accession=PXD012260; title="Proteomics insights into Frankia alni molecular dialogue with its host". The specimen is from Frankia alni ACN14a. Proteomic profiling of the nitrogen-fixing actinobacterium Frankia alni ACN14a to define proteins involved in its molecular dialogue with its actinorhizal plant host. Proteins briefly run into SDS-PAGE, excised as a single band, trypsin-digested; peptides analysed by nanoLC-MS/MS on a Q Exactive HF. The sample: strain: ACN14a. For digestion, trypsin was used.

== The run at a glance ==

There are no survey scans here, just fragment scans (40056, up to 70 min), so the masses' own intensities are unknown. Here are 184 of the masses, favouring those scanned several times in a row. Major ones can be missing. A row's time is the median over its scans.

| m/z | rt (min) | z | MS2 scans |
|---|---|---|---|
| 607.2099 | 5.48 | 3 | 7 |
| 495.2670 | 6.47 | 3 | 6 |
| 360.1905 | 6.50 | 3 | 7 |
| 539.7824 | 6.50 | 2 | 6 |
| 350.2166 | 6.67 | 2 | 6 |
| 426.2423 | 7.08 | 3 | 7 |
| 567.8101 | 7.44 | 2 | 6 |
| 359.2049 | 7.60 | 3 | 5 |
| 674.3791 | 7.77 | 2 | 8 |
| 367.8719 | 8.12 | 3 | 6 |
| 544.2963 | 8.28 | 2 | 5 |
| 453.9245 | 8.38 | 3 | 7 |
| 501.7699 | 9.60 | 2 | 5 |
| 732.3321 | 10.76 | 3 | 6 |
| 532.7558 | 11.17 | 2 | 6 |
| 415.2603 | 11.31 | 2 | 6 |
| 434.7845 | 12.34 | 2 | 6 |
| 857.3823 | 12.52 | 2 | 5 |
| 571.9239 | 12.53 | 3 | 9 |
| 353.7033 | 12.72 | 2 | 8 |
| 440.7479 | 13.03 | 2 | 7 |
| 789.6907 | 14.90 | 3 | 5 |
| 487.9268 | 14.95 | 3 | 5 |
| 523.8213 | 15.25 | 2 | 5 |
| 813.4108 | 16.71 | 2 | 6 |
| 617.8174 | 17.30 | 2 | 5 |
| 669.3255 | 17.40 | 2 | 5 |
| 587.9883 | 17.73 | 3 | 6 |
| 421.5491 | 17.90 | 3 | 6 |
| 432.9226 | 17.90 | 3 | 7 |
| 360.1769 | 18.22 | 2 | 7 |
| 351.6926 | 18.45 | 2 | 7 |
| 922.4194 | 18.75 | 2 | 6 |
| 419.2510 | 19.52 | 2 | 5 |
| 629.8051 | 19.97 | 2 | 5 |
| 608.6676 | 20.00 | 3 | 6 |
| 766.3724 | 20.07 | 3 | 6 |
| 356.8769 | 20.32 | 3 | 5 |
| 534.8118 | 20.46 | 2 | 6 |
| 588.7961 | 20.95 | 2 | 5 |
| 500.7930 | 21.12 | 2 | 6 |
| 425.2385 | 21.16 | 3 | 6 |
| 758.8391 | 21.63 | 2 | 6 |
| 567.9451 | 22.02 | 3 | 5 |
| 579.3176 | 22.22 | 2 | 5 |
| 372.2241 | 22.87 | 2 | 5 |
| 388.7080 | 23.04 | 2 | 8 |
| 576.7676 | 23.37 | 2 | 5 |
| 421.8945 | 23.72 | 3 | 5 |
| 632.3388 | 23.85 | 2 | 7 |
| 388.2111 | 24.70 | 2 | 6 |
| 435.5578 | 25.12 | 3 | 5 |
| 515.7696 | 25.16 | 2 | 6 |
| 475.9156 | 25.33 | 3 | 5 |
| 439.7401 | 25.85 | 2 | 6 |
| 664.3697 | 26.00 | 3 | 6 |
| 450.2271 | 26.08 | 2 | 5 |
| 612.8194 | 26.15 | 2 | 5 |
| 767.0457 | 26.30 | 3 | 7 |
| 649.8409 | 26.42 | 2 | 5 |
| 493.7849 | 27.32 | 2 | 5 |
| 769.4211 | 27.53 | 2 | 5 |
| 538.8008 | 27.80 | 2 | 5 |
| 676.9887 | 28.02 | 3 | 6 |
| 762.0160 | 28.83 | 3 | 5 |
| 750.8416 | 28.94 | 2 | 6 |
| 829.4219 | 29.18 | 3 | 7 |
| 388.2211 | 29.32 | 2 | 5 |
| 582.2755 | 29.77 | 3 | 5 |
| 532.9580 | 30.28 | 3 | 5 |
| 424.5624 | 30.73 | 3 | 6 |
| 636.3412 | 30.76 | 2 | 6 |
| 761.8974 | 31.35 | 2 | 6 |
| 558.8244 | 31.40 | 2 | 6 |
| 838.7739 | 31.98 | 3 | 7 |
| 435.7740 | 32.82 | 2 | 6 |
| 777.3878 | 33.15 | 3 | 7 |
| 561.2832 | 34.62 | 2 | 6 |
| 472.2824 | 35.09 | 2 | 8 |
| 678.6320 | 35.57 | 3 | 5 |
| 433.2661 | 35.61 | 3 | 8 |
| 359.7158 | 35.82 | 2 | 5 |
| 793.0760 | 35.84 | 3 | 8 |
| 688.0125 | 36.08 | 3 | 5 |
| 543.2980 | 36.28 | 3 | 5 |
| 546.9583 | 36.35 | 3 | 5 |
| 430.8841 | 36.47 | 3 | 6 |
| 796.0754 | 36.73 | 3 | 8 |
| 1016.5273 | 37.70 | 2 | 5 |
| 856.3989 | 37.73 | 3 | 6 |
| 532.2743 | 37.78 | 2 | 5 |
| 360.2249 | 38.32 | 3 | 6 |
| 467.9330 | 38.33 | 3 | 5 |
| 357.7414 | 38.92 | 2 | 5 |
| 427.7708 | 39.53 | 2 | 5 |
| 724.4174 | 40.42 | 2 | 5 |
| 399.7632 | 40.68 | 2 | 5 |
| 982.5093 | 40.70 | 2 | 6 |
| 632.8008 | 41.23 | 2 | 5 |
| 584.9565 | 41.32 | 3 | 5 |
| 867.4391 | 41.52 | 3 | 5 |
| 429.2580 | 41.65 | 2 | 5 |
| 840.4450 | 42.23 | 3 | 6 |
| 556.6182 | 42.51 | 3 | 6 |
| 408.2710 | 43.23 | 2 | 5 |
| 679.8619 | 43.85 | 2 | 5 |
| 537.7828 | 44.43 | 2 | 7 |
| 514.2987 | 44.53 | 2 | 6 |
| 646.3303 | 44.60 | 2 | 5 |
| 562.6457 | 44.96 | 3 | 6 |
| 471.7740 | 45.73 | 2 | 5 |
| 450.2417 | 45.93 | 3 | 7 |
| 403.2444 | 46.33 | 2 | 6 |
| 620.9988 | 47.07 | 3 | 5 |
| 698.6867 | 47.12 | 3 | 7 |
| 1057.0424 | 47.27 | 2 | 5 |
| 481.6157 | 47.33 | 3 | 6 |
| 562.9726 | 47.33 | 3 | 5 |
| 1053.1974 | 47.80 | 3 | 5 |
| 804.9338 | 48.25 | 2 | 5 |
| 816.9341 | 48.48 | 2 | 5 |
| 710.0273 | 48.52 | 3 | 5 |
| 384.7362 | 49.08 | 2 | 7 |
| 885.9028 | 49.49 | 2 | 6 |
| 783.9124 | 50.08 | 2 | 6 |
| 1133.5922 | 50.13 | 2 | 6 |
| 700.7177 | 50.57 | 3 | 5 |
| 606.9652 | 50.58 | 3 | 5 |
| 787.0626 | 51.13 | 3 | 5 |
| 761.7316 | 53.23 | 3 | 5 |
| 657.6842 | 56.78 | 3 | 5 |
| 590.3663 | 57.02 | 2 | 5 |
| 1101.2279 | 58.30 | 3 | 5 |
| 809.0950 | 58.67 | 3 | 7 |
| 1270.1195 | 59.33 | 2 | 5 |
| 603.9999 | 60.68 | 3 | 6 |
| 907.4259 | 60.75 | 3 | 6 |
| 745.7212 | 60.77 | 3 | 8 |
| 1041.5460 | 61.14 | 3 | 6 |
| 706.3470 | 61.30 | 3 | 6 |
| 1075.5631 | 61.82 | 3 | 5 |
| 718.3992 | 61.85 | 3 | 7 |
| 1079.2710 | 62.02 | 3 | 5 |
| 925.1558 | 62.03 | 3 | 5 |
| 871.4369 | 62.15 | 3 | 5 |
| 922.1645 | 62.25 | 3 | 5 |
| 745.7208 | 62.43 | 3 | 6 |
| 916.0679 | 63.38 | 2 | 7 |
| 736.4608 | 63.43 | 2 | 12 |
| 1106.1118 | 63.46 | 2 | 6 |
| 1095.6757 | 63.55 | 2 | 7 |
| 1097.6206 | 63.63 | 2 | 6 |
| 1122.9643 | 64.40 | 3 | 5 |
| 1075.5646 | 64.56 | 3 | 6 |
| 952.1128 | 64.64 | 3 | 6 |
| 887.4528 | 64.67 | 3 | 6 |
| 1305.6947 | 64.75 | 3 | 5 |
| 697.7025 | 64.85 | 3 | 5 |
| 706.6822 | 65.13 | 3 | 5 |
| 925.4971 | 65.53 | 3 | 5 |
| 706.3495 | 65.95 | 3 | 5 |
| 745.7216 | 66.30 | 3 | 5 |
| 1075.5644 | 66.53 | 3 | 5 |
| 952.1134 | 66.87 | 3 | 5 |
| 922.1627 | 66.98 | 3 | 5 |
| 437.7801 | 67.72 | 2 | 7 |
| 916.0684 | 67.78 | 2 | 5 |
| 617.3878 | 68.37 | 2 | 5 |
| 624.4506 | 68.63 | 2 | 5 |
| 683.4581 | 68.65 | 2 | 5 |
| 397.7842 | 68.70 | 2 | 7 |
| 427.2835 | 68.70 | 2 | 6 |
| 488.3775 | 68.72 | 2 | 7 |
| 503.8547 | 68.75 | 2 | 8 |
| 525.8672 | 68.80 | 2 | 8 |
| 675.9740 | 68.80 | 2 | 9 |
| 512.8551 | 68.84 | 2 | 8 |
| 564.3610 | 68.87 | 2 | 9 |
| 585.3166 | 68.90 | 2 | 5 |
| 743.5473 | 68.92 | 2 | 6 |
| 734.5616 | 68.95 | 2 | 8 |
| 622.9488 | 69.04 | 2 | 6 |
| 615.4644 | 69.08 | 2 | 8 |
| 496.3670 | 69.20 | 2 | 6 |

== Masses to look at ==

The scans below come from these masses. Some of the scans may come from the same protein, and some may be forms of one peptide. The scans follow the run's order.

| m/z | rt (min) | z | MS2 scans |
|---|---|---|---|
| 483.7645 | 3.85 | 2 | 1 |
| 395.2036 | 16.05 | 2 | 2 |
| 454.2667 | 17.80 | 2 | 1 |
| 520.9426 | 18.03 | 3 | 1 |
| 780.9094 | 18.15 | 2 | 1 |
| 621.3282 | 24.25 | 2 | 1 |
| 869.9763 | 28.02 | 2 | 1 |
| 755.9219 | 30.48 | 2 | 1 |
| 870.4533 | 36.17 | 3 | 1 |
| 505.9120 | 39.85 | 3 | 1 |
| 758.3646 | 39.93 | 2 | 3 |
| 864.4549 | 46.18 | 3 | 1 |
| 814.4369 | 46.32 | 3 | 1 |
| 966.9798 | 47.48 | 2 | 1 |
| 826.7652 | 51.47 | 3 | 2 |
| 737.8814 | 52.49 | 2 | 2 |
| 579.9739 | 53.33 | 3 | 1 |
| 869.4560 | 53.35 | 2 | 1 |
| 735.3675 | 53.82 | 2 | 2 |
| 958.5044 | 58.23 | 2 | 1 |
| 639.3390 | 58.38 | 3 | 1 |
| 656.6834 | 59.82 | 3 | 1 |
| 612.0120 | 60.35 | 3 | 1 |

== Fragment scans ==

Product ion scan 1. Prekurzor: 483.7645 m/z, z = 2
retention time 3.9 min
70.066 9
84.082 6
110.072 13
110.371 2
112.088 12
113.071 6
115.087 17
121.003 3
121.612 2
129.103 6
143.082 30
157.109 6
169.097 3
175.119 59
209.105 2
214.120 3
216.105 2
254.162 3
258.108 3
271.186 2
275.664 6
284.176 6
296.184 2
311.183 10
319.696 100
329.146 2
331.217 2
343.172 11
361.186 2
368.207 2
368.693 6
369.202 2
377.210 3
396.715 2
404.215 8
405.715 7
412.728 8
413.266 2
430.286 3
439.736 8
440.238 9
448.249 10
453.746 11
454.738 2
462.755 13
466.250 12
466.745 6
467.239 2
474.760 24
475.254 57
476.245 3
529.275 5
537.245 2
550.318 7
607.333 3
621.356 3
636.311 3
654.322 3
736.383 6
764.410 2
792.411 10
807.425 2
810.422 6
Top candidate: AAADAHVRR, probability 0.99
Peaks accounted for:
- y1, 175.12
- y2, 331.22
- y3, 430.29
- y4²⁺, 284.18
- y5²⁺, 319.70
- y6²⁺, 377.21
- y7²⁺, 412.73
- y8²⁺, 448.25
- b2, 143.08
- b3, 214.12
- b4, 329.15
- b6, 537.25
- b7, 636.31
- b8, 792.41
- b8²⁺, 396.72
- y1-H2O, 157.11
- y3-NH3, 413.27
- y4-NH3, 550.32
- y4-NH3²⁺, 275.66
- y5-NH3, 621.36
- y5-NH3²⁺, 311.18
- y6-NH3, 736.38
- y6-H2O²⁺, 368.21
- y6-NH3²⁺, 368.69
- y7-NH3, 807.43
- y7-NH3²⁺, 404.22
- y8-NH3²⁺, 439.74
- a2, 115.09
- precursor-H2O²⁺, 474.76
- precursor-NH3²⁺, 475.25
- internal AH, 209.11
- internal AAD, 258.11
- Imm-H, 110.07
- Imm-R-NH3, 112.09

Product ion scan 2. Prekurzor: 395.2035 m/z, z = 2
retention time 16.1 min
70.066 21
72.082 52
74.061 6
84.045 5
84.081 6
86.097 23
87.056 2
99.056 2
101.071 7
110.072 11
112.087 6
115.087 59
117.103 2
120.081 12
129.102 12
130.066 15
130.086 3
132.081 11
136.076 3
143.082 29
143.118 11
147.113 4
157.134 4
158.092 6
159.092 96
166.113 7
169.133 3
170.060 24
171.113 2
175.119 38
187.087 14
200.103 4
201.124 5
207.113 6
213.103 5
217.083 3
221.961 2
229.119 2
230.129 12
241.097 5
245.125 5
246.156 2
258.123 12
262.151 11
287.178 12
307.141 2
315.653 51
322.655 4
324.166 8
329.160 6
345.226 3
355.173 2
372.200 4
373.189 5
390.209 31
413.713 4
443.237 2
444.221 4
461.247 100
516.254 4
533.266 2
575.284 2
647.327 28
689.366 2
Top candidate: AAWAQSR, probability 0.99
Peaks accounted for:
- y1, 175.12
- y2, 262.15
- y3, 390.21
- y4, 461.25
- y5, 647.33
- y5²⁺, 324.17
- b2, 143.08
- b3, 329.16
- y1-NH3, 158.09
- y2-NH3, 245.13
- y3-H2O, 372.20
- y4-H2O, 443.24
- y4-NH3, 444.22
- y5-NH3²⁺, 315.65
- a2, 115.09
- internal AQ, 200.10
- internal AW-CO, 230.13
- internal AW, 258.12
- Imm-Q-NH3, 84.05
- Imm-Q, 101.07
- Imm-R-NH3, 112.09
- Imm-W, 159.09

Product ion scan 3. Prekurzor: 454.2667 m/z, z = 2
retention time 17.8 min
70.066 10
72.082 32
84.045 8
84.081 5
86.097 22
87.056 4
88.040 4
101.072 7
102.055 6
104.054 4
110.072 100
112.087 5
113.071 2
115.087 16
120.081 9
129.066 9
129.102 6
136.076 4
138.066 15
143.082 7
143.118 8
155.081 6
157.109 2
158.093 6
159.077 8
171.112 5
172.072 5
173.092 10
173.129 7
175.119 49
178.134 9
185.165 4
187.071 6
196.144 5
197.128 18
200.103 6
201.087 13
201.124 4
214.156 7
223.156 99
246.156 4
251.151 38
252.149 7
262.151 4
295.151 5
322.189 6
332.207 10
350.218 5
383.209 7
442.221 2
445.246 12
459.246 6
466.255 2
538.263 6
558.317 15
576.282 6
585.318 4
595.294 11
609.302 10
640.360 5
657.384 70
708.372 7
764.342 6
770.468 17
Top candidate: HIVVFHR, probability 0.99
Peaks accounted for:
- y1, 175.12
- y3, 459.25
- y4, 558.32
- y5, 657.38
- y6, 770.47
- b2, 251.15
- b3, 350.22
- y1-H2O, 157.11
- y1-NH3, 158.09
- y2-NH3, 295.15
- y3-NH3, 442.22
- y5-NH3, 640.36
- b3-H2O, 332.21
- a2, 223.16
- Imm-V, 72.08
- Imm-L/I, 86.10
- Imm-H, 110.07
- Imm-R-NH3, 112.09
- Imm-F, 120.08

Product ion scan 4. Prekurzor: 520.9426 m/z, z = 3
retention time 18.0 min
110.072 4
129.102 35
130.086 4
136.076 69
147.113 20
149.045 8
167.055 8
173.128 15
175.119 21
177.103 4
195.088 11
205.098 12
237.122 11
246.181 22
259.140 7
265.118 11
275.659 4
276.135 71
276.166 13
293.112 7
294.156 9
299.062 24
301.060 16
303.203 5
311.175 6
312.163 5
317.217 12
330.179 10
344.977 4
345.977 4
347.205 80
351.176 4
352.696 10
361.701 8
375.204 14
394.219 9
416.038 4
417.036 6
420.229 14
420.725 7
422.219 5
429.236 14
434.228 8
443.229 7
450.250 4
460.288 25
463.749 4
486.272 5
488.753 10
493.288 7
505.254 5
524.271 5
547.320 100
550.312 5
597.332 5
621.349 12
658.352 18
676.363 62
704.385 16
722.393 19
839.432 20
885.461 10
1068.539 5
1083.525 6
Top candidate: AKGHVGATYESIATR, probability 0.98
Peaks accounted for:
- y1, 175.12
- y2, 276.17
- y3, 347.21
- y4, 460.29
- y5, 547.32
- y6, 676.36
- y7, 839.43
- y10, 1068.54
- b4, 394.22
- b5, 493.29
- b6, 550.31
- b6²⁺, 275.66
- b7, 621.35
- b7²⁺, 311.18
- b8, 722.39
- b8²⁺, 361.70
- b9, 885.46
- b9²⁺, 443.23
- y2-NH3, 259.14
- y3-NH3, 330.18
- y6-H2O, 658.35
- b8-H2O, 704.39
- b8-H2O²⁺, 352.70
- b9-H2O²⁺, 434.23
- b11-H2O, 1083.53
- internal GH, 195.09
- internal TY-CO, 237.12
- internal TY, 265.12
- internal YE, 293.11
- internal GHV, 294.16
- internal GHVG, 351.18
- Imm-H, 110.07
- Imm-Y, 136.08

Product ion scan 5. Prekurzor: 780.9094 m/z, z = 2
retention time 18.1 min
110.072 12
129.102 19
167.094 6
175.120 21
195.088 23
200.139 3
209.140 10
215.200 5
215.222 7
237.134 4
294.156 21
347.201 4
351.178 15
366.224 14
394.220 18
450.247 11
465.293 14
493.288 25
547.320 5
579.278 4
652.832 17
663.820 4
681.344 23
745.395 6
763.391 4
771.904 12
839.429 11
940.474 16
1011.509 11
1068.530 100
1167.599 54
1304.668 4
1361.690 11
The same neutral mass as scan 4, in a different charge state and at about the same time. The peaks in common include scan 4's b4, b5, y1, y3, y5, y7 and y10.
Top candidate: AKGHVGATYESIATR, probability 0.99
Peaks accounted for:
- y1, 175.12
- y3, 347.20
- y5, 547.32
- y7, 839.43
- y8, 940.47
- y9, 1011.51
- y10, 1068.53
- y11, 1167.60
- y12, 1304.67
- y12²⁺, 652.83
- y13, 1361.69
- y13²⁺, 681.34
- y14²⁺, 745.40
- b2, 200.14
- b4, 394.22
- b5, 493.29
- a4, 366.22
- a5, 465.29
- precursor-H2O²⁺, 771.90
- internal GH-CO, 167.09
- internal GH, 195.09
- internal HV-CO, 209.14
- internal HV, 237.13
- internal GHV, 294.16
- internal GHVG, 351.18
- Imm-H, 110.07

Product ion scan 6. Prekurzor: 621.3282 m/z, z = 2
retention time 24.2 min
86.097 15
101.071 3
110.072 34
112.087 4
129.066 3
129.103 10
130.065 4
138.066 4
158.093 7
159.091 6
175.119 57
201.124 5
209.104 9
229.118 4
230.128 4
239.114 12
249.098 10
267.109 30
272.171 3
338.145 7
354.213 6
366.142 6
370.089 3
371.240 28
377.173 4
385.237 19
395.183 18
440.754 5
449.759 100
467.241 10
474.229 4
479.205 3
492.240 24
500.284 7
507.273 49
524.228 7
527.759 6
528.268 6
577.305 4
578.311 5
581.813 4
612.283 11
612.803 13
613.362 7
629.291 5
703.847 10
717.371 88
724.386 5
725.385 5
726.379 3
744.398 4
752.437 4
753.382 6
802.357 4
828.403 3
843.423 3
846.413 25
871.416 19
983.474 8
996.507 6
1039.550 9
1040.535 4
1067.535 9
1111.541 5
Top candidate: LDDERIEPVR, probability 0.99
Peaks accounted for:
- y1, 175.12
- y3, 371.24
- y4, 500.28
- y5, 613.36
- y6²⁺, 385.24
- y7²⁺, 449.76
- y8²⁺, 507.27
- b2, 229.12
- b5, 629.29
- b7, 871.42
- b9, 1067.54
- y1-NH3, 158.09
- y3-NH3, 354.21
- y6-NH3, 752.44
- y7-H2O²⁺, 440.75
- y8-NH3, 996.51
- y9-NH3, 1111.54
- a2, 201.12
- a7, 843.42
- Imm-L/I, 86.10
- Imm-R-NH3, 112.09
Likely interfering peptide: WAHEPTC[+57.0215]LAR [z=2] - b3 395.18, b4 524.23, y6 717.37, y7 846.41, y8 983.47

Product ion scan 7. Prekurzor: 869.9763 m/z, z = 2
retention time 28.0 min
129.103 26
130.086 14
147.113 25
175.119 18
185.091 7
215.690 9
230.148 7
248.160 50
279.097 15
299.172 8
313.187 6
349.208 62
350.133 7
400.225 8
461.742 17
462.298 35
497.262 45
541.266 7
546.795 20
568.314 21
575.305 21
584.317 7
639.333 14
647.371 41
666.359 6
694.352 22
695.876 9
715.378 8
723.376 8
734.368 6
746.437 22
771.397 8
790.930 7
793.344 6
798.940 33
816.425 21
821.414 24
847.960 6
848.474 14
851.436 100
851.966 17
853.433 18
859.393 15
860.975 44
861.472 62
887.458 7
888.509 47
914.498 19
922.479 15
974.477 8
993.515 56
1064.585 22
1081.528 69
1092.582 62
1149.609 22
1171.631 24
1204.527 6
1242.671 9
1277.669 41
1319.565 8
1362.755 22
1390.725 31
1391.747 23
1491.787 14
Top candidate: AAPTRAPADAAVGQLTTK, probability 0.99
Peaks accounted for:
- y1, 147.11
- y2, 248.16
- y3, 349.21
- y4, 462.30
- y6, 647.37
- y7, 746.44
- y9, 888.51
- y12, 1171.63
- y13, 1242.67
- y16²⁺, 798.94
- b6, 568.31
- b9, 851.44
- b10, 922.48
- b10²⁺, 461.74
- b11, 993.52
- b11²⁺, 497.26
- b12, 1092.58
- b12²⁺, 546.80
- b13, 1149.61
- b13²⁺, 575.31
- b14, 1277.67
- b14²⁺, 639.33
- b15, 1390.73
- b15²⁺, 695.88
- b16, 1491.79
- y1-H2O, 129.10
- y1-NH3, 130.09
- y2-H2O, 230.15
- a12, 1064.59
- a15, 1362.76
- precursor-H2O²⁺, 860.98
- precursor-NH3²⁺, 861.47
- internal GQL, 299.17

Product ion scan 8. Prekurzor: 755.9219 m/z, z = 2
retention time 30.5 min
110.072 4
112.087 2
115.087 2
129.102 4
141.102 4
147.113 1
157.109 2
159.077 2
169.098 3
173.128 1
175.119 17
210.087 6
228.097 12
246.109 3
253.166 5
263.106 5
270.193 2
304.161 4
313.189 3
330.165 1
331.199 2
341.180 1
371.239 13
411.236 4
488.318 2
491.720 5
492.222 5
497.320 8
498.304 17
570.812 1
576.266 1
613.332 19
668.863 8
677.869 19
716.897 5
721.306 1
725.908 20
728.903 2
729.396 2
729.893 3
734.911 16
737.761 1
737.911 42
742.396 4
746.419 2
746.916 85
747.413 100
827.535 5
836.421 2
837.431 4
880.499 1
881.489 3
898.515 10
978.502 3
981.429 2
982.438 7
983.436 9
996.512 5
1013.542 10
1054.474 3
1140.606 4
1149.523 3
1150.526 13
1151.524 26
Compared with scan 6, the neutral mass is about 269.19 Da heavier. Shared peaks include that scan's y1 and y3. Moved by the same mass: that scan's b2 to 498.30 (b4 here), b7 to 1140.61 (b9 here).
Top candidate: LRLDDERIEPVR, probability 0.90
Peaks accounted for:
- y1, 175.12
- y3, 371.24
- y7, 898.52
- y8, 1013.54
- b2, 270.19
- b4, 498.30
- b5, 613.33
- b9, 1140.61
- b9²⁺, 570.81
- b11²⁺, 668.86
- y1-H2O, 157.11
- y7-H2O, 880.50
- y7-NH3, 881.49
- y8-NH3, 996.51
- b2-NH3, 253.17
- precursor-H2O²⁺, 746.92
- precursor-NH3²⁺, 747.41
- Imm-R-NH3, 112.09

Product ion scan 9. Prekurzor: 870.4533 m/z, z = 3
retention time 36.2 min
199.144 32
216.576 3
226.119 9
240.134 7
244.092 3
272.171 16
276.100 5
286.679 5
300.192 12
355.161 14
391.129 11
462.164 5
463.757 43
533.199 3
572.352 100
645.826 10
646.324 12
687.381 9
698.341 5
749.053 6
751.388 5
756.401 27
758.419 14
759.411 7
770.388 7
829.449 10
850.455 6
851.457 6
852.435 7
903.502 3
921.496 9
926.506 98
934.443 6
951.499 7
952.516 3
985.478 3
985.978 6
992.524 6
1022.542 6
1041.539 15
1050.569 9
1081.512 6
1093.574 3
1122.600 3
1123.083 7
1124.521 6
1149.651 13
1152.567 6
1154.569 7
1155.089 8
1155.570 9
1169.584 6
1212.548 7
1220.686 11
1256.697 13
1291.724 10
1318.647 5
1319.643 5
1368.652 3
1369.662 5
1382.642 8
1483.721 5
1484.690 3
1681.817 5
Top candidate: VVTPQIHQFVAAM[+15.9949]QDPAADPATKR with an M+2 precursor, probability 0.99
Peaks accounted for:
- y5, 572.35
- y5²⁺, 286.68
- y6, 687.38
- y7, 758.42
- y8, 829.45
- y9, 926.51
- y9²⁺, 463.76
- y10, 1041.54
- y11, 1169.58
- y18²⁺, 985.48
- y21²⁺, 1154.57
- b2, 199.14
- b3, 300.19
- b8, 903.50
- b9, 1050.57
- b10, 1149.65
- b11, 1220.69
- b12, 1291.72
- b15, 1681.82
- y11-NH3, 1152.57
- y13-H2O, 1369.66
- y15-H2O²⁺, 770.39
- internal PQ, 226.12
- internal PAA, 240.13
- internal QD, 244.09
- internal M[+15.9949]Q, 276.10
- internal DPAA, 355.16
- internal M[+15.9949]QD, 391.13
- internal AM[+15.9949]QD, 462.16
- internal PQIHQF, 751.39
- y18²⁺+i, 985.98

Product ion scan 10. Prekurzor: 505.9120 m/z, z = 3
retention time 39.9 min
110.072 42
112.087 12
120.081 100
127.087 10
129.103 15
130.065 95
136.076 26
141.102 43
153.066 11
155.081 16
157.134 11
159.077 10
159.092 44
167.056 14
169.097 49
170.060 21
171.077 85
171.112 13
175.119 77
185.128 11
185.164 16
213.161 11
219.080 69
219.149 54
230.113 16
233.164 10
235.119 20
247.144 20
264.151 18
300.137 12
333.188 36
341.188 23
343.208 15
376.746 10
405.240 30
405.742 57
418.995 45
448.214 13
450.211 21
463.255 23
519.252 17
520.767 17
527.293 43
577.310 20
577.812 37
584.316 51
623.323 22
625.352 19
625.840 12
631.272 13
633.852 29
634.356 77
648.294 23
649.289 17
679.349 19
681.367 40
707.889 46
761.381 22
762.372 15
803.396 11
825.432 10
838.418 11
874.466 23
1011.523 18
Top candidate: TPYSEAWPGPSPAR, probability 0.90
Peaks accounted for:
- y1, 175.12
- y3, 343.21
- y5, 527.29
- y5²⁺, 264.15
- y6, 584.32
- y7, 681.37
- y7²⁺, 341.19
- b6, 649.29
- b6-H2O, 631.27
- a2, 171.11
- Imm-R-NH3, 112.09
- Imm-Y, 136.08
- Imm-W, 159.09

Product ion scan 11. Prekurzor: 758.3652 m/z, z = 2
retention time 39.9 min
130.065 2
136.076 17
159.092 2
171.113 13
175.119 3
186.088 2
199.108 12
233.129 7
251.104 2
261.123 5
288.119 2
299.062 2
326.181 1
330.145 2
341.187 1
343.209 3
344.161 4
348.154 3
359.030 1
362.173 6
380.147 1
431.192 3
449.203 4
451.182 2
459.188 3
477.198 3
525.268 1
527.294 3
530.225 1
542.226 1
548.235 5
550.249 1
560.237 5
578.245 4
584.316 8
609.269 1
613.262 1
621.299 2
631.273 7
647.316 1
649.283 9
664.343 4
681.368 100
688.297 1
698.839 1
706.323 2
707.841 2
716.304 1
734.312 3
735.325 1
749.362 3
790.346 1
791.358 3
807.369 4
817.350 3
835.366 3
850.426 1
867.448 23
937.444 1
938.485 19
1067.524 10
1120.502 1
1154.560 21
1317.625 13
Same neutral mass as scan 10, in a different charge state and at about the same time. The peaks in common include scan 10's b6, y1, y3, y5, y6, y7 and y7²⁺.
Top candidate: TPYSEAWPGPSPAR, probability 0.99
Peaks accounted for:
- y1, 175.12
- y3, 343.21
- y5, 527.29
- y6, 584.32
- y7, 681.37
- y7²⁺, 341.19
- y8, 867.45
- y9, 938.49
- y10, 1067.52
- y11, 1154.56
- y12, 1317.63
- y13²⁺, 707.84
- b2, 199.11
- b3, 362.17
- b4, 449.20
- b5, 578.25
- b6, 649.28
- b7, 835.37
- y3-NH3, 326.18
- y7-NH3, 664.34
- y8-NH3, 850.43
- y10-H2O²⁺, 525.27
- y13-H2O²⁺, 698.84
- b3-H2O, 344.16
- b4-H2O, 431.19
- b5-H2O, 560.24
- b6-H2O, 631.27
- b7-H2O, 817.35
- a2, 171.11
- a5, 550.25
- a7, 807.37
- precursor-H2O²⁺, 749.36
- internal PY-CO, 233.13
- internal YS, 251.10
- internal PY, 261.12
- internal SEA, 288.12
- internal PYS-H2O, 330.15
- internal PYS, 348.15
- internal YSE, 380.15
- internal YSEA, 451.18
- internal PYSE, 477.20
- internal PYSEA, 548.24
- internal PYSEAW, 734.31
- Imm-Y, 136.08
- Imm-W, 159.09

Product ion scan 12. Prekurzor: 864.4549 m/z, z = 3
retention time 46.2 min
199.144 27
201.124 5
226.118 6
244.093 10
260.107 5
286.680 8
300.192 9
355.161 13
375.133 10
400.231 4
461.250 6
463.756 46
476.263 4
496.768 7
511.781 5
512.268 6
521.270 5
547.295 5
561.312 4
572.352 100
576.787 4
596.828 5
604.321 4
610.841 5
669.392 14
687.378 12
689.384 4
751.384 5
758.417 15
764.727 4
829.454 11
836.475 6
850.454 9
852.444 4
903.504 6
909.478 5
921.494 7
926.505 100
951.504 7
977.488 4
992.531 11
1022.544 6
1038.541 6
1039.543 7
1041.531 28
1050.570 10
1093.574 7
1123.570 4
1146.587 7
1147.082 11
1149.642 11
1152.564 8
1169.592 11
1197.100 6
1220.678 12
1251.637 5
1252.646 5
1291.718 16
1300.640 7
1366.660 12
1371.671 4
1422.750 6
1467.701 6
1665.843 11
Top candidate: VVTPQIHQFVAAMQDPAADPATKR, probability 0.99
Peaks accounted for:
- y5, 572.35
- y5²⁺, 286.68
- y6, 687.38
- y7, 758.42
- y8, 829.45
- y9, 926.51
- y9²⁺, 463.76
- y10, 1041.53
- y10²⁺, 521.27
- y11, 1169.59
- y12, 1300.64
- y13, 1371.67
- y18²⁺, 977.49
- y21²⁺, 1146.59
- y21³⁺, 764.73
- y22²⁺, 1197.10
- b2, 199.14
- b3, 300.19
- b8, 903.50
- b9, 1050.57
- b10, 1149.64
- b11, 1220.68
- b11²⁺, 610.84
- b12, 1291.72
- b13, 1422.75
- b15, 1665.84
- y9-NH3, 909.48
- y10-H2O²⁺, 512.27
- y11-NH3, 1152.56
- y11-NH3²⁺, 576.79
- internal VT, 201.12
- internal PQ, 226.12
- internal QD, 244.09
- internal MQ, 260.11
- internal DPAA, 355.16
- internal MQD, 375.13
- internal PQIH, 476.26
- internal PQIHQ, 604.32
- internal PQIHQF, 751.38
- y21²⁺+i, 1147.08

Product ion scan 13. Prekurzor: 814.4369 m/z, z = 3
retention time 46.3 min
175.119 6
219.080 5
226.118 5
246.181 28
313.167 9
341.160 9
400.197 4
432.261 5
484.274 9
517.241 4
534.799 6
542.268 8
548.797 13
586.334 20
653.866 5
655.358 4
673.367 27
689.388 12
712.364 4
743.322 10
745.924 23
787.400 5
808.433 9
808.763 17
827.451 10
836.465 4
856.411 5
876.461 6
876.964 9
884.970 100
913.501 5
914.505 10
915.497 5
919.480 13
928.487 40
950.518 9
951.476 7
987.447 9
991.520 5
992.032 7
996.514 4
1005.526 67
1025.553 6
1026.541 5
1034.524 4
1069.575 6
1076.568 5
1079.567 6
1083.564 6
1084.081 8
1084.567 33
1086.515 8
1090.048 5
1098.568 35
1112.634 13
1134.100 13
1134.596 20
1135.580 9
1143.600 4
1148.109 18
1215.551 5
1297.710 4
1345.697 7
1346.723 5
Top candidate: RQGAELGVREPIALYDSPGWVK, probability 0.99
Peaks accounted for:
- y2, 246.18
- y3, 432.26
- y5, 586.33
- y6, 673.37
- y10, 1135.58
- y12, 1345.70
- y17²⁺, 950.52
- b5, 542.27
- b6, 655.36
- b7, 712.36
- b9²⁺, 484.27
- b10²⁺, 548.80
- b12²⁺, 653.87
- b13²⁺, 689.39
- b14²⁺, 745.92
- b15²⁺, 827.45
- b16²⁺, 884.97
- b17²⁺, 928.49
- b19²⁺, 1005.53
- b20²⁺, 1098.57
- b21²⁺, 1148.11
- y21-H2O²⁺, 1134.10
- y21-NH3²⁺, 1134.60
- b10-NH3, 1079.57
- b16-NH3²⁺, 876.46
- b17-H2O²⁺, 919.48
- b19-H2O²⁺, 996.51
- b20-NH3²⁺, 1090.05
- precursor-H2O³⁺, 808.43
- precursor-NH3³⁺, 808.76
- internal PGW, 341.16
- b16-NH3²⁺+i, 876.96

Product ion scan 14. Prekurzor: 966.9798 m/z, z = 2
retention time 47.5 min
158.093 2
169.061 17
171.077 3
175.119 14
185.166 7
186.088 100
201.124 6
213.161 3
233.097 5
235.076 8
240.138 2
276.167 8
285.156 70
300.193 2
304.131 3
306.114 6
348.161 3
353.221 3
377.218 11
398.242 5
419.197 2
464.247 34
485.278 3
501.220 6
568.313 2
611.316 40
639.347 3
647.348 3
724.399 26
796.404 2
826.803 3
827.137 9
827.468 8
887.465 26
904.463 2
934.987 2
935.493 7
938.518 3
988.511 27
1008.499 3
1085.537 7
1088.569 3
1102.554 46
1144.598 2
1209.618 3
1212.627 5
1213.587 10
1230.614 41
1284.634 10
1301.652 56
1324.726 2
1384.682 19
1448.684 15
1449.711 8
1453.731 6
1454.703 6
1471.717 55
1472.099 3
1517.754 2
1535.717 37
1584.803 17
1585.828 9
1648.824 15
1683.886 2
Top candidate: GQVLSM[+15.9949]AQNTYLFSTTR, probability 0.99
Peaks accounted for:
- y1, 175.12
- y2, 276.17
- y3, 377.22
- y4, 464.25
- y5, 611.32
- y6, 724.40
- y7, 887.47
- y8, 988.51
- y9, 1102.55
- y10, 1230.61
- y11, 1301.65
- y12, 1448.68
- y13, 1535.72
- b2, 186.09
- b3, 285.16
- b4, 398.24
- b5, 485.28
- y9-NH3, 1085.54
- y10-NH3, 1213.59
- y11-NH3, 1284.63
- y12-CH4SO, 1384.68
- y13-CH4SO, 1471.72
- y14-CH4SO, 1584.80
- b2-NH3, 169.06
- b6-CH4SO, 568.31
- b7-CH4SO, 639.35
- a2, 158.09
- internal VL-CO, 185.17
- internal LS, 201.12
- internal VL, 213.16
- internal SM[+15.9949], 235.08
- internal VLS, 300.19
- internal SM[+15.9949]A, 306.11
- internal LSM[+15.9949], 348.16
- internal LSM[+15.9949]A, 419.20

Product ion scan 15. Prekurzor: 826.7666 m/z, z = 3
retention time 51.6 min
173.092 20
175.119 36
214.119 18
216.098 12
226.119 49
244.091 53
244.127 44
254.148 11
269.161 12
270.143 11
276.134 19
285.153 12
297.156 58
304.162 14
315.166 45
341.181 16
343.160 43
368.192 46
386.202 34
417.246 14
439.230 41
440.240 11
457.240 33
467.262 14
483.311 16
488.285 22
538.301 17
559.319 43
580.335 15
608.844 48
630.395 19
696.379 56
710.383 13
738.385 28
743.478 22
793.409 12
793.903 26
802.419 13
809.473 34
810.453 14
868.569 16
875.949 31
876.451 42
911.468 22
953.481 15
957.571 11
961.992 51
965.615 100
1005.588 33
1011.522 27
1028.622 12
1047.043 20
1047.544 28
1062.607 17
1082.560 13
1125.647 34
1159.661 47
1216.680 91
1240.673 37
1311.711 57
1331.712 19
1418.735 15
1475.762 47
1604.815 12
Top candidate: AATAAAVTAFQGSDGPGPVLHAALER, probability 0.99
Peaks accounted for:
- y1, 175.12
- y2, 304.16
- y3, 417.25
- y4, 488.29
- y5, 559.32
- y6, 696.38
- y7, 809.47
- y9, 1005.59
- y10, 1062.61
- y11, 1159.66
- y11²⁺, 580.34
- y12, 1216.68
- y12²⁺, 608.84
- y13, 1331.71
- y14, 1418.74
- y15, 1475.76
- y15²⁺, 738.39
- y16²⁺, 802.42
- y17²⁺, 875.95
- y18²⁺, 911.47
- y19²⁺, 961.99
- y20²⁺, 1011.52
- y21²⁺, 1047.04
- y22²⁺, 1082.56
- b3, 244.13
- b4, 315.17
- b5, 386.20
- b6, 457.24
- y16-H2O²⁺, 793.41
- y16-NH3²⁺, 793.90
- y19-NH3²⁺, 953.48
- b3-H2O, 226.12
- b4-H2O, 297.16
- b5-H2O, 368.19
- b6-H2O, 439.23
- b7-H2O, 538.30
- b9-H2O, 710.38
- internal AT, 173.09
- internal AAA, 214.12
- internal GPV, 254.15
- internal FQ, 276.13
- y17²⁺+i, 876.45
- y21²⁺+i, 1047.54

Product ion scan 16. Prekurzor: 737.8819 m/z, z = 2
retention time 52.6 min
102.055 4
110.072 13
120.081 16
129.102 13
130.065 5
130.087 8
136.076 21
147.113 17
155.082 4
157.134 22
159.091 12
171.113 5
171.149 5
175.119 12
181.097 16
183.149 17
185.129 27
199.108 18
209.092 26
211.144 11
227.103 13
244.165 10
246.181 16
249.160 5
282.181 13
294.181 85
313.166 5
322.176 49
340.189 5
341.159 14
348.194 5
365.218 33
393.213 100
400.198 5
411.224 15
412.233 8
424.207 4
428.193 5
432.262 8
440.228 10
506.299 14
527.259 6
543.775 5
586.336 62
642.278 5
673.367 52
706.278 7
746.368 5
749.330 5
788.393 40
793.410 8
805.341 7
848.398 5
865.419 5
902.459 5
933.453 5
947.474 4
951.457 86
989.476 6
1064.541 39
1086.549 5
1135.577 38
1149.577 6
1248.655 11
Relative to scan 13, the neutral mass is about 966.54 Da lighter. The peaks in common include that scan's y2, y3, y5, y6 and y10.
Top candidate: EPIALYDSPGWVK, probability 0.99
Peaks accounted for:
- y1, 147.11
- y2, 246.18
- y3, 432.26
- y5, 586.34
- y6, 673.37
- y7, 788.39
- y8, 951.46
- y9, 1064.54
- y10, 1135.58
- y11, 1248.66
- b2, 227.10
- b3, 340.19
- b4, 411.22
- y1-H2O, 129.10
- y1-NH3, 130.09
- y8-H2O, 933.45
- b2-H2O, 209.09
- b3-H2O, 322.18
- b4-H2O, 393.21
- b5-H2O, 506.30
- a1, 102.06
- a2, 199.11
- internal PG, 155.08
- internal IA-CO, 157.13
- internal PI-CO, 183.15
- internal IA, 185.13
- internal PI, 211.14
- internal PIA, 282.18
- internal PGW, 341.16
- internal ALY, 348.19
- internal SPGW, 428.19
- internal PGWV, 440.23
- Imm-Y, 136.08
- Imm-W, 159.09

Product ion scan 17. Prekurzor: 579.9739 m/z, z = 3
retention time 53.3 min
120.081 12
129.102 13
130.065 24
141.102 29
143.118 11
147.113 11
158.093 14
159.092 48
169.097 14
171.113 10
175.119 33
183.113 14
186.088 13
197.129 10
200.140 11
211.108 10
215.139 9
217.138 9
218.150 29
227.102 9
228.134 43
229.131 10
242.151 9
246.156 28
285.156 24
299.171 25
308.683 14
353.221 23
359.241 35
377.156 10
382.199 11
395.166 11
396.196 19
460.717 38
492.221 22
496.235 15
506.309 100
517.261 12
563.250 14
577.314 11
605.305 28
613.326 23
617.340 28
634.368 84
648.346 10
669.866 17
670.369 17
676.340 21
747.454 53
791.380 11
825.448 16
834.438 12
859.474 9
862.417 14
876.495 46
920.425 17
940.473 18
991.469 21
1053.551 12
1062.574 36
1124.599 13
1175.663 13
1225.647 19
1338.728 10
Top candidate: APEQHLWELQFIAR, probability 0.99
Peaks accounted for:
- y1, 175.12
- y2, 246.16
- y3, 359.24
- y4, 506.31
- y5, 634.37
- y6, 747.45
- y7, 876.50
- y8, 1062.57
- y9, 1175.66
- b2, 169.10
- b6, 676.34
- b7, 862.42
- b8, 991.47
- b8²⁺, 496.24
- y1-NH3, 158.09
- y2-NH3, 229.13
- y5-NH3, 617.34
- y7-NH3, 859.47
- y10-NH3²⁺, 648.35
- a2, 141.10
- internal PE, 227.10
- internal LQ, 242.15
- internal EQH-H2O, 377.16
- internal EQH, 395.17
- internal PEQH, 492.22
- internal PEQHL, 605.31
- internal PEQHLW, 791.38
- Imm-F, 120.08
- Imm-W, 159.09
Likely interfering peptide: INAVITALDHVELEAK [z=3] - y1 147.11, y2 218.15, b2 228.13, b3 299.17, y7 825.45, y8 940.47, y10 1124.60, y11 1225.65, y12 1338.73

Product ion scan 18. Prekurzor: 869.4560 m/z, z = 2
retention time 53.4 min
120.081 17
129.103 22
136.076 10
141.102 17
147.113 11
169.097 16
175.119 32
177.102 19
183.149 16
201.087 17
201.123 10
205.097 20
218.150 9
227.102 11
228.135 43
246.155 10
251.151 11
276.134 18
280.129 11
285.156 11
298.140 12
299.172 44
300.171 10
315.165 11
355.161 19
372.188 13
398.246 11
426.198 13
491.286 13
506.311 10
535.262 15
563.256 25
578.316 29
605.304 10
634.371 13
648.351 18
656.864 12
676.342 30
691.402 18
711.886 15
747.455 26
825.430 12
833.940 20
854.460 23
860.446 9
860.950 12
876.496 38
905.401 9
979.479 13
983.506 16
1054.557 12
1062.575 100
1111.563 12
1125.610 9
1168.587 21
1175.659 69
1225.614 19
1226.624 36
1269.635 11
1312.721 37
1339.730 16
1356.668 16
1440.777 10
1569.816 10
The same neutral mass as scan 17, in a different charge state and at about the same time. Shared peaks include that scan's y1, y2, y4, y5, y6, y7, y8 and y9.
Top candidate: APEQHLWELQFIAR, probability 0.99
Peaks accounted for:
- y1, 175.12
- y2, 246.16
- y4, 506.31
- y5, 634.37
- y6, 747.46
- y7, 876.50
- y8, 1062.58
- y9, 1175.66
- y10, 1312.72
- y10²⁺, 656.86
- y11, 1440.78
- y12, 1569.82
- y13²⁺, 833.94
- b2, 169.10
- b3, 298.14
- b4, 426.20
- b5, 563.26
- b6, 676.34
- y10-NH3²⁺, 648.35
- y11-H2O²⁺, 711.89
- y13-NH3²⁺, 825.43
- b3-H2O, 280.13
- a2, 141.10
- a5, 535.26
- precursor-H2O²⁺, 860.45
- precursor-NH3²⁺, 860.95
- internal PE, 227.10
- internal HL, 251.15
- internal QF, 276.13
- internal LW, 300.17
- internal PEQ, 355.16
- internal PEQHL, 605.30
- Imm-F, 120.08

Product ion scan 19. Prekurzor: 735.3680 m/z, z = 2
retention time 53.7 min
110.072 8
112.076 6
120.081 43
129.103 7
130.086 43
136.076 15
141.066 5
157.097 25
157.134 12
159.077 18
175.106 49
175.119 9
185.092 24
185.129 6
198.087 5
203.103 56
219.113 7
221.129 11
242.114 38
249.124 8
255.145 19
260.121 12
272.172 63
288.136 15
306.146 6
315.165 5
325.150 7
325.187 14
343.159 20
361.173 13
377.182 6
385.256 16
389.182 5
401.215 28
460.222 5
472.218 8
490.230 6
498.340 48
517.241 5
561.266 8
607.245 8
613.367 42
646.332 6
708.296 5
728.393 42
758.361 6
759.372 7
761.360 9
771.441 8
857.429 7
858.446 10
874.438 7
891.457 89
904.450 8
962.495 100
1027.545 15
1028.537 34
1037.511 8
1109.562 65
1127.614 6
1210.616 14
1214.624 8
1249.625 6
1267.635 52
Top candidate: TTGTFAYDDLLPR, probability 0.99
Peaks accounted for:
- y1, 175.12
- y2, 272.17
- y3, 385.26
- y4, 498.34
- y5, 613.37
- y6, 728.39
- y7, 891.46
- y8, 962.50
- y9, 1109.56
- y10, 1210.62
- y11, 1267.64
- b2, 203.10
- b3, 260.12
- b4, 361.17
- y2-NH3, 255.15
- y7-NH3, 874.44
- y11-H2O, 1249.63
- b2-H2O, 185.09
- b3-H2O, 242.11
- b4-H2O, 343.16
- b5-H2O, 490.23
- b6-H2O, 561.27
- a2, 175.11
- internal TG-H2O, 141.07
- internal TG, 159.08
- internal FA, 219.11
- internal TF-CO, 221.13
- internal TF, 249.12
- internal GTF-H2O, 288.14
- internal GTF, 306.15
- internal GTFA, 377.18
- Imm-F, 120.08
- Imm-Y, 136.08

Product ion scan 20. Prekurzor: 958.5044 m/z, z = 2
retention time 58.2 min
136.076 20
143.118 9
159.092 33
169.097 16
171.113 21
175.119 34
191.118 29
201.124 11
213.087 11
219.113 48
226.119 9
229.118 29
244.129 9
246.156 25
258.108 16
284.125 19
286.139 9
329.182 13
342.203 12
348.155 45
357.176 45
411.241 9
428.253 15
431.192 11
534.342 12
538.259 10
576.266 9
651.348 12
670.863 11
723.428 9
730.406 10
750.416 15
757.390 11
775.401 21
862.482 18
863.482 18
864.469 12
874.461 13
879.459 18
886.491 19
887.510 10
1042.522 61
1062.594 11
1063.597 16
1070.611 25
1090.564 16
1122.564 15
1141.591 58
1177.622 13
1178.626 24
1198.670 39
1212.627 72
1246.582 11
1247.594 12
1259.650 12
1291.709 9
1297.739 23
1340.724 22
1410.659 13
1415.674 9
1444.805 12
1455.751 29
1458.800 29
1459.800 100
Top candidate: TSPDAFVQLAYQLAHVR, probability 0.99
Peaks accounted for:
- y1, 175.12
- y6, 723.43
- y7, 886.49
- y9, 1070.61
- y10, 1198.67
- y11, 1297.74
- y12, 1444.81
- y15²⁺, 864.47
- b3, 286.14
- Imm-Y, 136.08

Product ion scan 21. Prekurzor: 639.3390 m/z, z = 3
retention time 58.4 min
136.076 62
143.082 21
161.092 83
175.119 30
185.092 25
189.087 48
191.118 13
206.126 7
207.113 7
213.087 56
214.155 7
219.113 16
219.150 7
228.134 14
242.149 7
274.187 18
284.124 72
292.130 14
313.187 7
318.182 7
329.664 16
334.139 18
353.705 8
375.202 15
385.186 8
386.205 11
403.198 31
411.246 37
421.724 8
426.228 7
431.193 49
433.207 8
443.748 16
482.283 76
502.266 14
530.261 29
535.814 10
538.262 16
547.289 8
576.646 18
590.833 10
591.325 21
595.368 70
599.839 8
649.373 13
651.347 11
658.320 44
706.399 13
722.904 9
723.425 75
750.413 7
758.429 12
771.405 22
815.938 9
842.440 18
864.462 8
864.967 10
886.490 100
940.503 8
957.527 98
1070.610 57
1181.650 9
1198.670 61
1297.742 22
Same neutral mass as scan 20, in a different charge state and at about the same time. The peaks in common include scan 20's y1, y6, y7, y9, y10, y11 and y15²⁺.
Top candidate: TSPDAFVQLAYQLAHVR, probability 0.99
Peaks accounted for:
- y1, 175.12
- y2, 274.19
- y3, 411.25
- y3²⁺, 206.13
- y4, 482.28
- y5, 595.37
- y6, 723.43
- y7, 886.49
- y7²⁺, 443.75
- y8, 957.53
- y9, 1070.61
- y9²⁺, 535.81
- y10, 1198.67
- y10²⁺, 599.84
- y11, 1297.74
- y11²⁺, 649.37
- y12²⁺, 722.90
- y13²⁺, 758.43
- y14²⁺, 815.94
- y15²⁺, 864.46
- y15³⁺, 576.65
- b2, 189.09
- y6-NH3, 706.40
- y6-NH3²⁺, 353.71
- y8-NH3, 940.50
- y10-NH3, 1181.65
- y10-NH3²⁺, 591.33
- a2, 161.09
- internal SP, 185.09
- internal PD, 213.09
- internal QL-CO, 214.16
- internal VQ, 228.13
- internal QL, 242.15
- internal PDA, 284.12
- internal YQ, 292.13
- internal QLA, 313.19
- internal AFV, 318.18
- internal DAF, 334.14
- internal PDAF, 431.19
- internal DAFV, 433.21
- internal PDAFV, 530.26
- internal PDAFVQ, 658.32
- Imm-Y, 136.08
- y15²⁺+i, 864.97
Likely interfering peptide: AFELDKAVYEVLYEAR [z=3] - b2 219.11, y3 375.20, y4 538.26, y5 651.35, y6 750.41

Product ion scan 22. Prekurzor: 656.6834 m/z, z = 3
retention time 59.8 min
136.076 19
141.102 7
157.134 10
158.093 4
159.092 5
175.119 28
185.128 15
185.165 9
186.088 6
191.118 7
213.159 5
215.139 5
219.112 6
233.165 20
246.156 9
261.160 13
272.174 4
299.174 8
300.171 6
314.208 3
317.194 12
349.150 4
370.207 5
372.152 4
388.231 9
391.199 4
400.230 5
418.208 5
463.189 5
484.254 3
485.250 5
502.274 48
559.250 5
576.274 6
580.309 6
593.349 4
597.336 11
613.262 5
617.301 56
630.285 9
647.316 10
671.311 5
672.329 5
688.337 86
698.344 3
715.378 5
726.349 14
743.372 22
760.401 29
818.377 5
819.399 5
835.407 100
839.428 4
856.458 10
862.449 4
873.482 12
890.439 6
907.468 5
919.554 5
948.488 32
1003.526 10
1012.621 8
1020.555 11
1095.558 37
Top candidate: IALNANYIFLFADNAAAR, probability 0.99
Peaks accounted for:
- y1, 175.12
- y2, 246.16
- y3, 317.19
- y4, 388.23
- y5, 502.27
- y6, 617.30
- y7, 688.34
- y8, 835.41
- y8²⁺, 418.21
- y9, 948.49
- y10, 1095.56
- y13²⁺, 743.37
- b2, 185.13
- b6, 597.34
- b7, 760.40
- b8, 873.48
- b9, 1020.56
- y1-NH3, 158.09
- y3-NH3, 300.17
- y5-NH3, 485.25
- y7-NH3, 671.31
- y8-NH3, 818.38
- b6-NH3, 580.31
- b8-NH3, 856.46
- b9-NH3, 1003.53
- a2, 157.13
- internal NA, 186.09
- internal FA-CO, 191.12
- internal FA, 219.11
- internal IF-CO, 233.17
- internal IF, 261.16
- internal ALN, 299.17
- internal ANY, 349.15
- internal ALNA, 370.21
- internal ADNA, 372.15
- internal NYI, 391.20
- Imm-Y, 136.08

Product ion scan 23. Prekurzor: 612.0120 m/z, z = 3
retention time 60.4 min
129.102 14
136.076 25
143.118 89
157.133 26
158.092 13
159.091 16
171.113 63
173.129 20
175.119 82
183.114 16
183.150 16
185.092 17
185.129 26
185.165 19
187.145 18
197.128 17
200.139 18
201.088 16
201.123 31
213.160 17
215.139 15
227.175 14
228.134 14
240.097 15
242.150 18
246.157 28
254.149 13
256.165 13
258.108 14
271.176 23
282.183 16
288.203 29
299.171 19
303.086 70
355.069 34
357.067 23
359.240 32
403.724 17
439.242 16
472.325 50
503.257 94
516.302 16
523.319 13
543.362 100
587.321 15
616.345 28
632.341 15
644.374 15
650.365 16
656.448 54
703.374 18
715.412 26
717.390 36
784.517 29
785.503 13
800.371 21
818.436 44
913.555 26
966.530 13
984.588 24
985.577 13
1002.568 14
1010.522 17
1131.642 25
Top candidate: AVAGGLYAFAEQLALALR, probability 0.99
Peaks accounted for:
- y1, 175.12
- y2, 288.20
- y3, 359.24
- y4, 472.33
- y5, 543.36
- y6, 656.45
- y8, 913.56
- y9, 984.59
- b2, 171.11
- b3, 242.15
- b4, 299.17
- b7, 632.34
- b8, 703.37
- y1-NH3, 158.09
- y2-NH3, 271.18
- a2, 143.12
- internal LA-CO, 157.13
- internal LA, 185.13
- internal AE, 201.09
- internal VAG, 228.13
- internal EQ-H2O, 240.10
- internal ALA, 256.17
- internal EQ, 258.11
- Imm-Y, 136.08

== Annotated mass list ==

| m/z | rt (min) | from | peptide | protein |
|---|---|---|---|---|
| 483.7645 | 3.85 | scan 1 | AAADAHVRR | Carnitine O-acetyltransferase (Q0RPS4) |
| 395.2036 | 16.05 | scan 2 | AAWAQSR | Carnitine O-acetyltransferase (Q0RPS4) |
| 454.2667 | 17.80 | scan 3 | HIVVFHR | Carnitine O-acetyltransferase (Q0RPS4) |
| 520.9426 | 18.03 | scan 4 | AKGHVGATYESIATR | Carnitine O-acetyltransferase (Q0RPS4) |
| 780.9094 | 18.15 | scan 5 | AKGHVGATYESIATR | Carnitine O-acetyltransferase (Q0RPS4) |
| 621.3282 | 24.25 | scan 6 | LDDERIEPVR | Carnitine O-acetyltransferase (Q0RPS4) |
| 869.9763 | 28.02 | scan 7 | AAPTRAPADAAVGQLTTK | Carnitine O-acetyltransferase (Q0RPS4) |
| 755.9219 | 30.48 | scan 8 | LRLDDERIEPVR | Carnitine O-acetyltransferase (Q0RPS4) |
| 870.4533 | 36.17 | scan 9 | VVTPQIHQFVAAM[+15.9949]QDPAADPATKR with an M+2 precursor | Carnitine O-acetyltransferase (Q0RPS4) |
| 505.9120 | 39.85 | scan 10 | TPYSEAWPGPSPAR | Carnitine O-acetyltransferase (Q0RPS4) |
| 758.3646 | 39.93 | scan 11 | TPYSEAWPGPSPAR | Carnitine O-acetyltransferase (Q0RPS4) |
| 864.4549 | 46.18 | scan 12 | VVTPQIHQFVAAMQDPAADPATKR | Carnitine O-acetyltransferase (Q0RPS4) |
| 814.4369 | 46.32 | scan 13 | RQGAELGVREPIALYDSPGWVK | Carnitine O-acetyltransferase (Q0RPS4) |
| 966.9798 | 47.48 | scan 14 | GQVLSM[+15.9949]AQNTYLFSTTR | Carnitine O-acetyltransferase (Q0RPS4) |
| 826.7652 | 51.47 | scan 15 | AATAAAVTAFQGSDGPGPVLHAALER | Carnitine O-acetyltransferase (Q0RPS4) |
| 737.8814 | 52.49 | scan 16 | EPIALYDSPGWVK | Carnitine O-acetyltransferase (Q0RPS4) |
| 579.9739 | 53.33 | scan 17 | APEQHLWELQFIAR | Carnitine O-acetyltransferase (Q0RPS4) |
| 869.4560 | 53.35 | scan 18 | APEQHLWELQFIAR | Carnitine O-acetyltransferase (Q0RPS4) |
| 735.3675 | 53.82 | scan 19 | TTGTFAYDDLLPR | Carnitine O-acetyltransferase (Q0RPS4) |
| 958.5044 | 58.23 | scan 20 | TSPDAFVQLAYQLAHVR | Carnitine O-acetyltransferase (Q0RPS4) |
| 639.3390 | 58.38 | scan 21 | TSPDAFVQLAYQLAHVR | Carnitine O-acetyltransferase (Q0RPS4) |
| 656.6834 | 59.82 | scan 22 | IALNANYIFLFADNAAAR | Carnitine O-acetyltransferase (Q0RPS4) |
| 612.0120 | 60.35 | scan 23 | AVAGGLYAFAEQLALALR | Carnitine O-acetyltransferase (Q0RPS4) |

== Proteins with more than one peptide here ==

- Scans 1, 2, 3, 4, 5, 6, 7, 8, 9, 10, 11, 12, 13, 14, 15, 16, 17, 18, 19, 20, 21, 22 and 23: 18 peptides of Carnitine O-acetyltransferase (FRAAL1805, Q0RPS4). These scans cover residues 10-22, 49-74, 100-117, 139-150, 153-169, 180-200, 231-248, 251-257, 414-445, 457-480, 485-493, 502-537 and 586-603 of its 616 residues.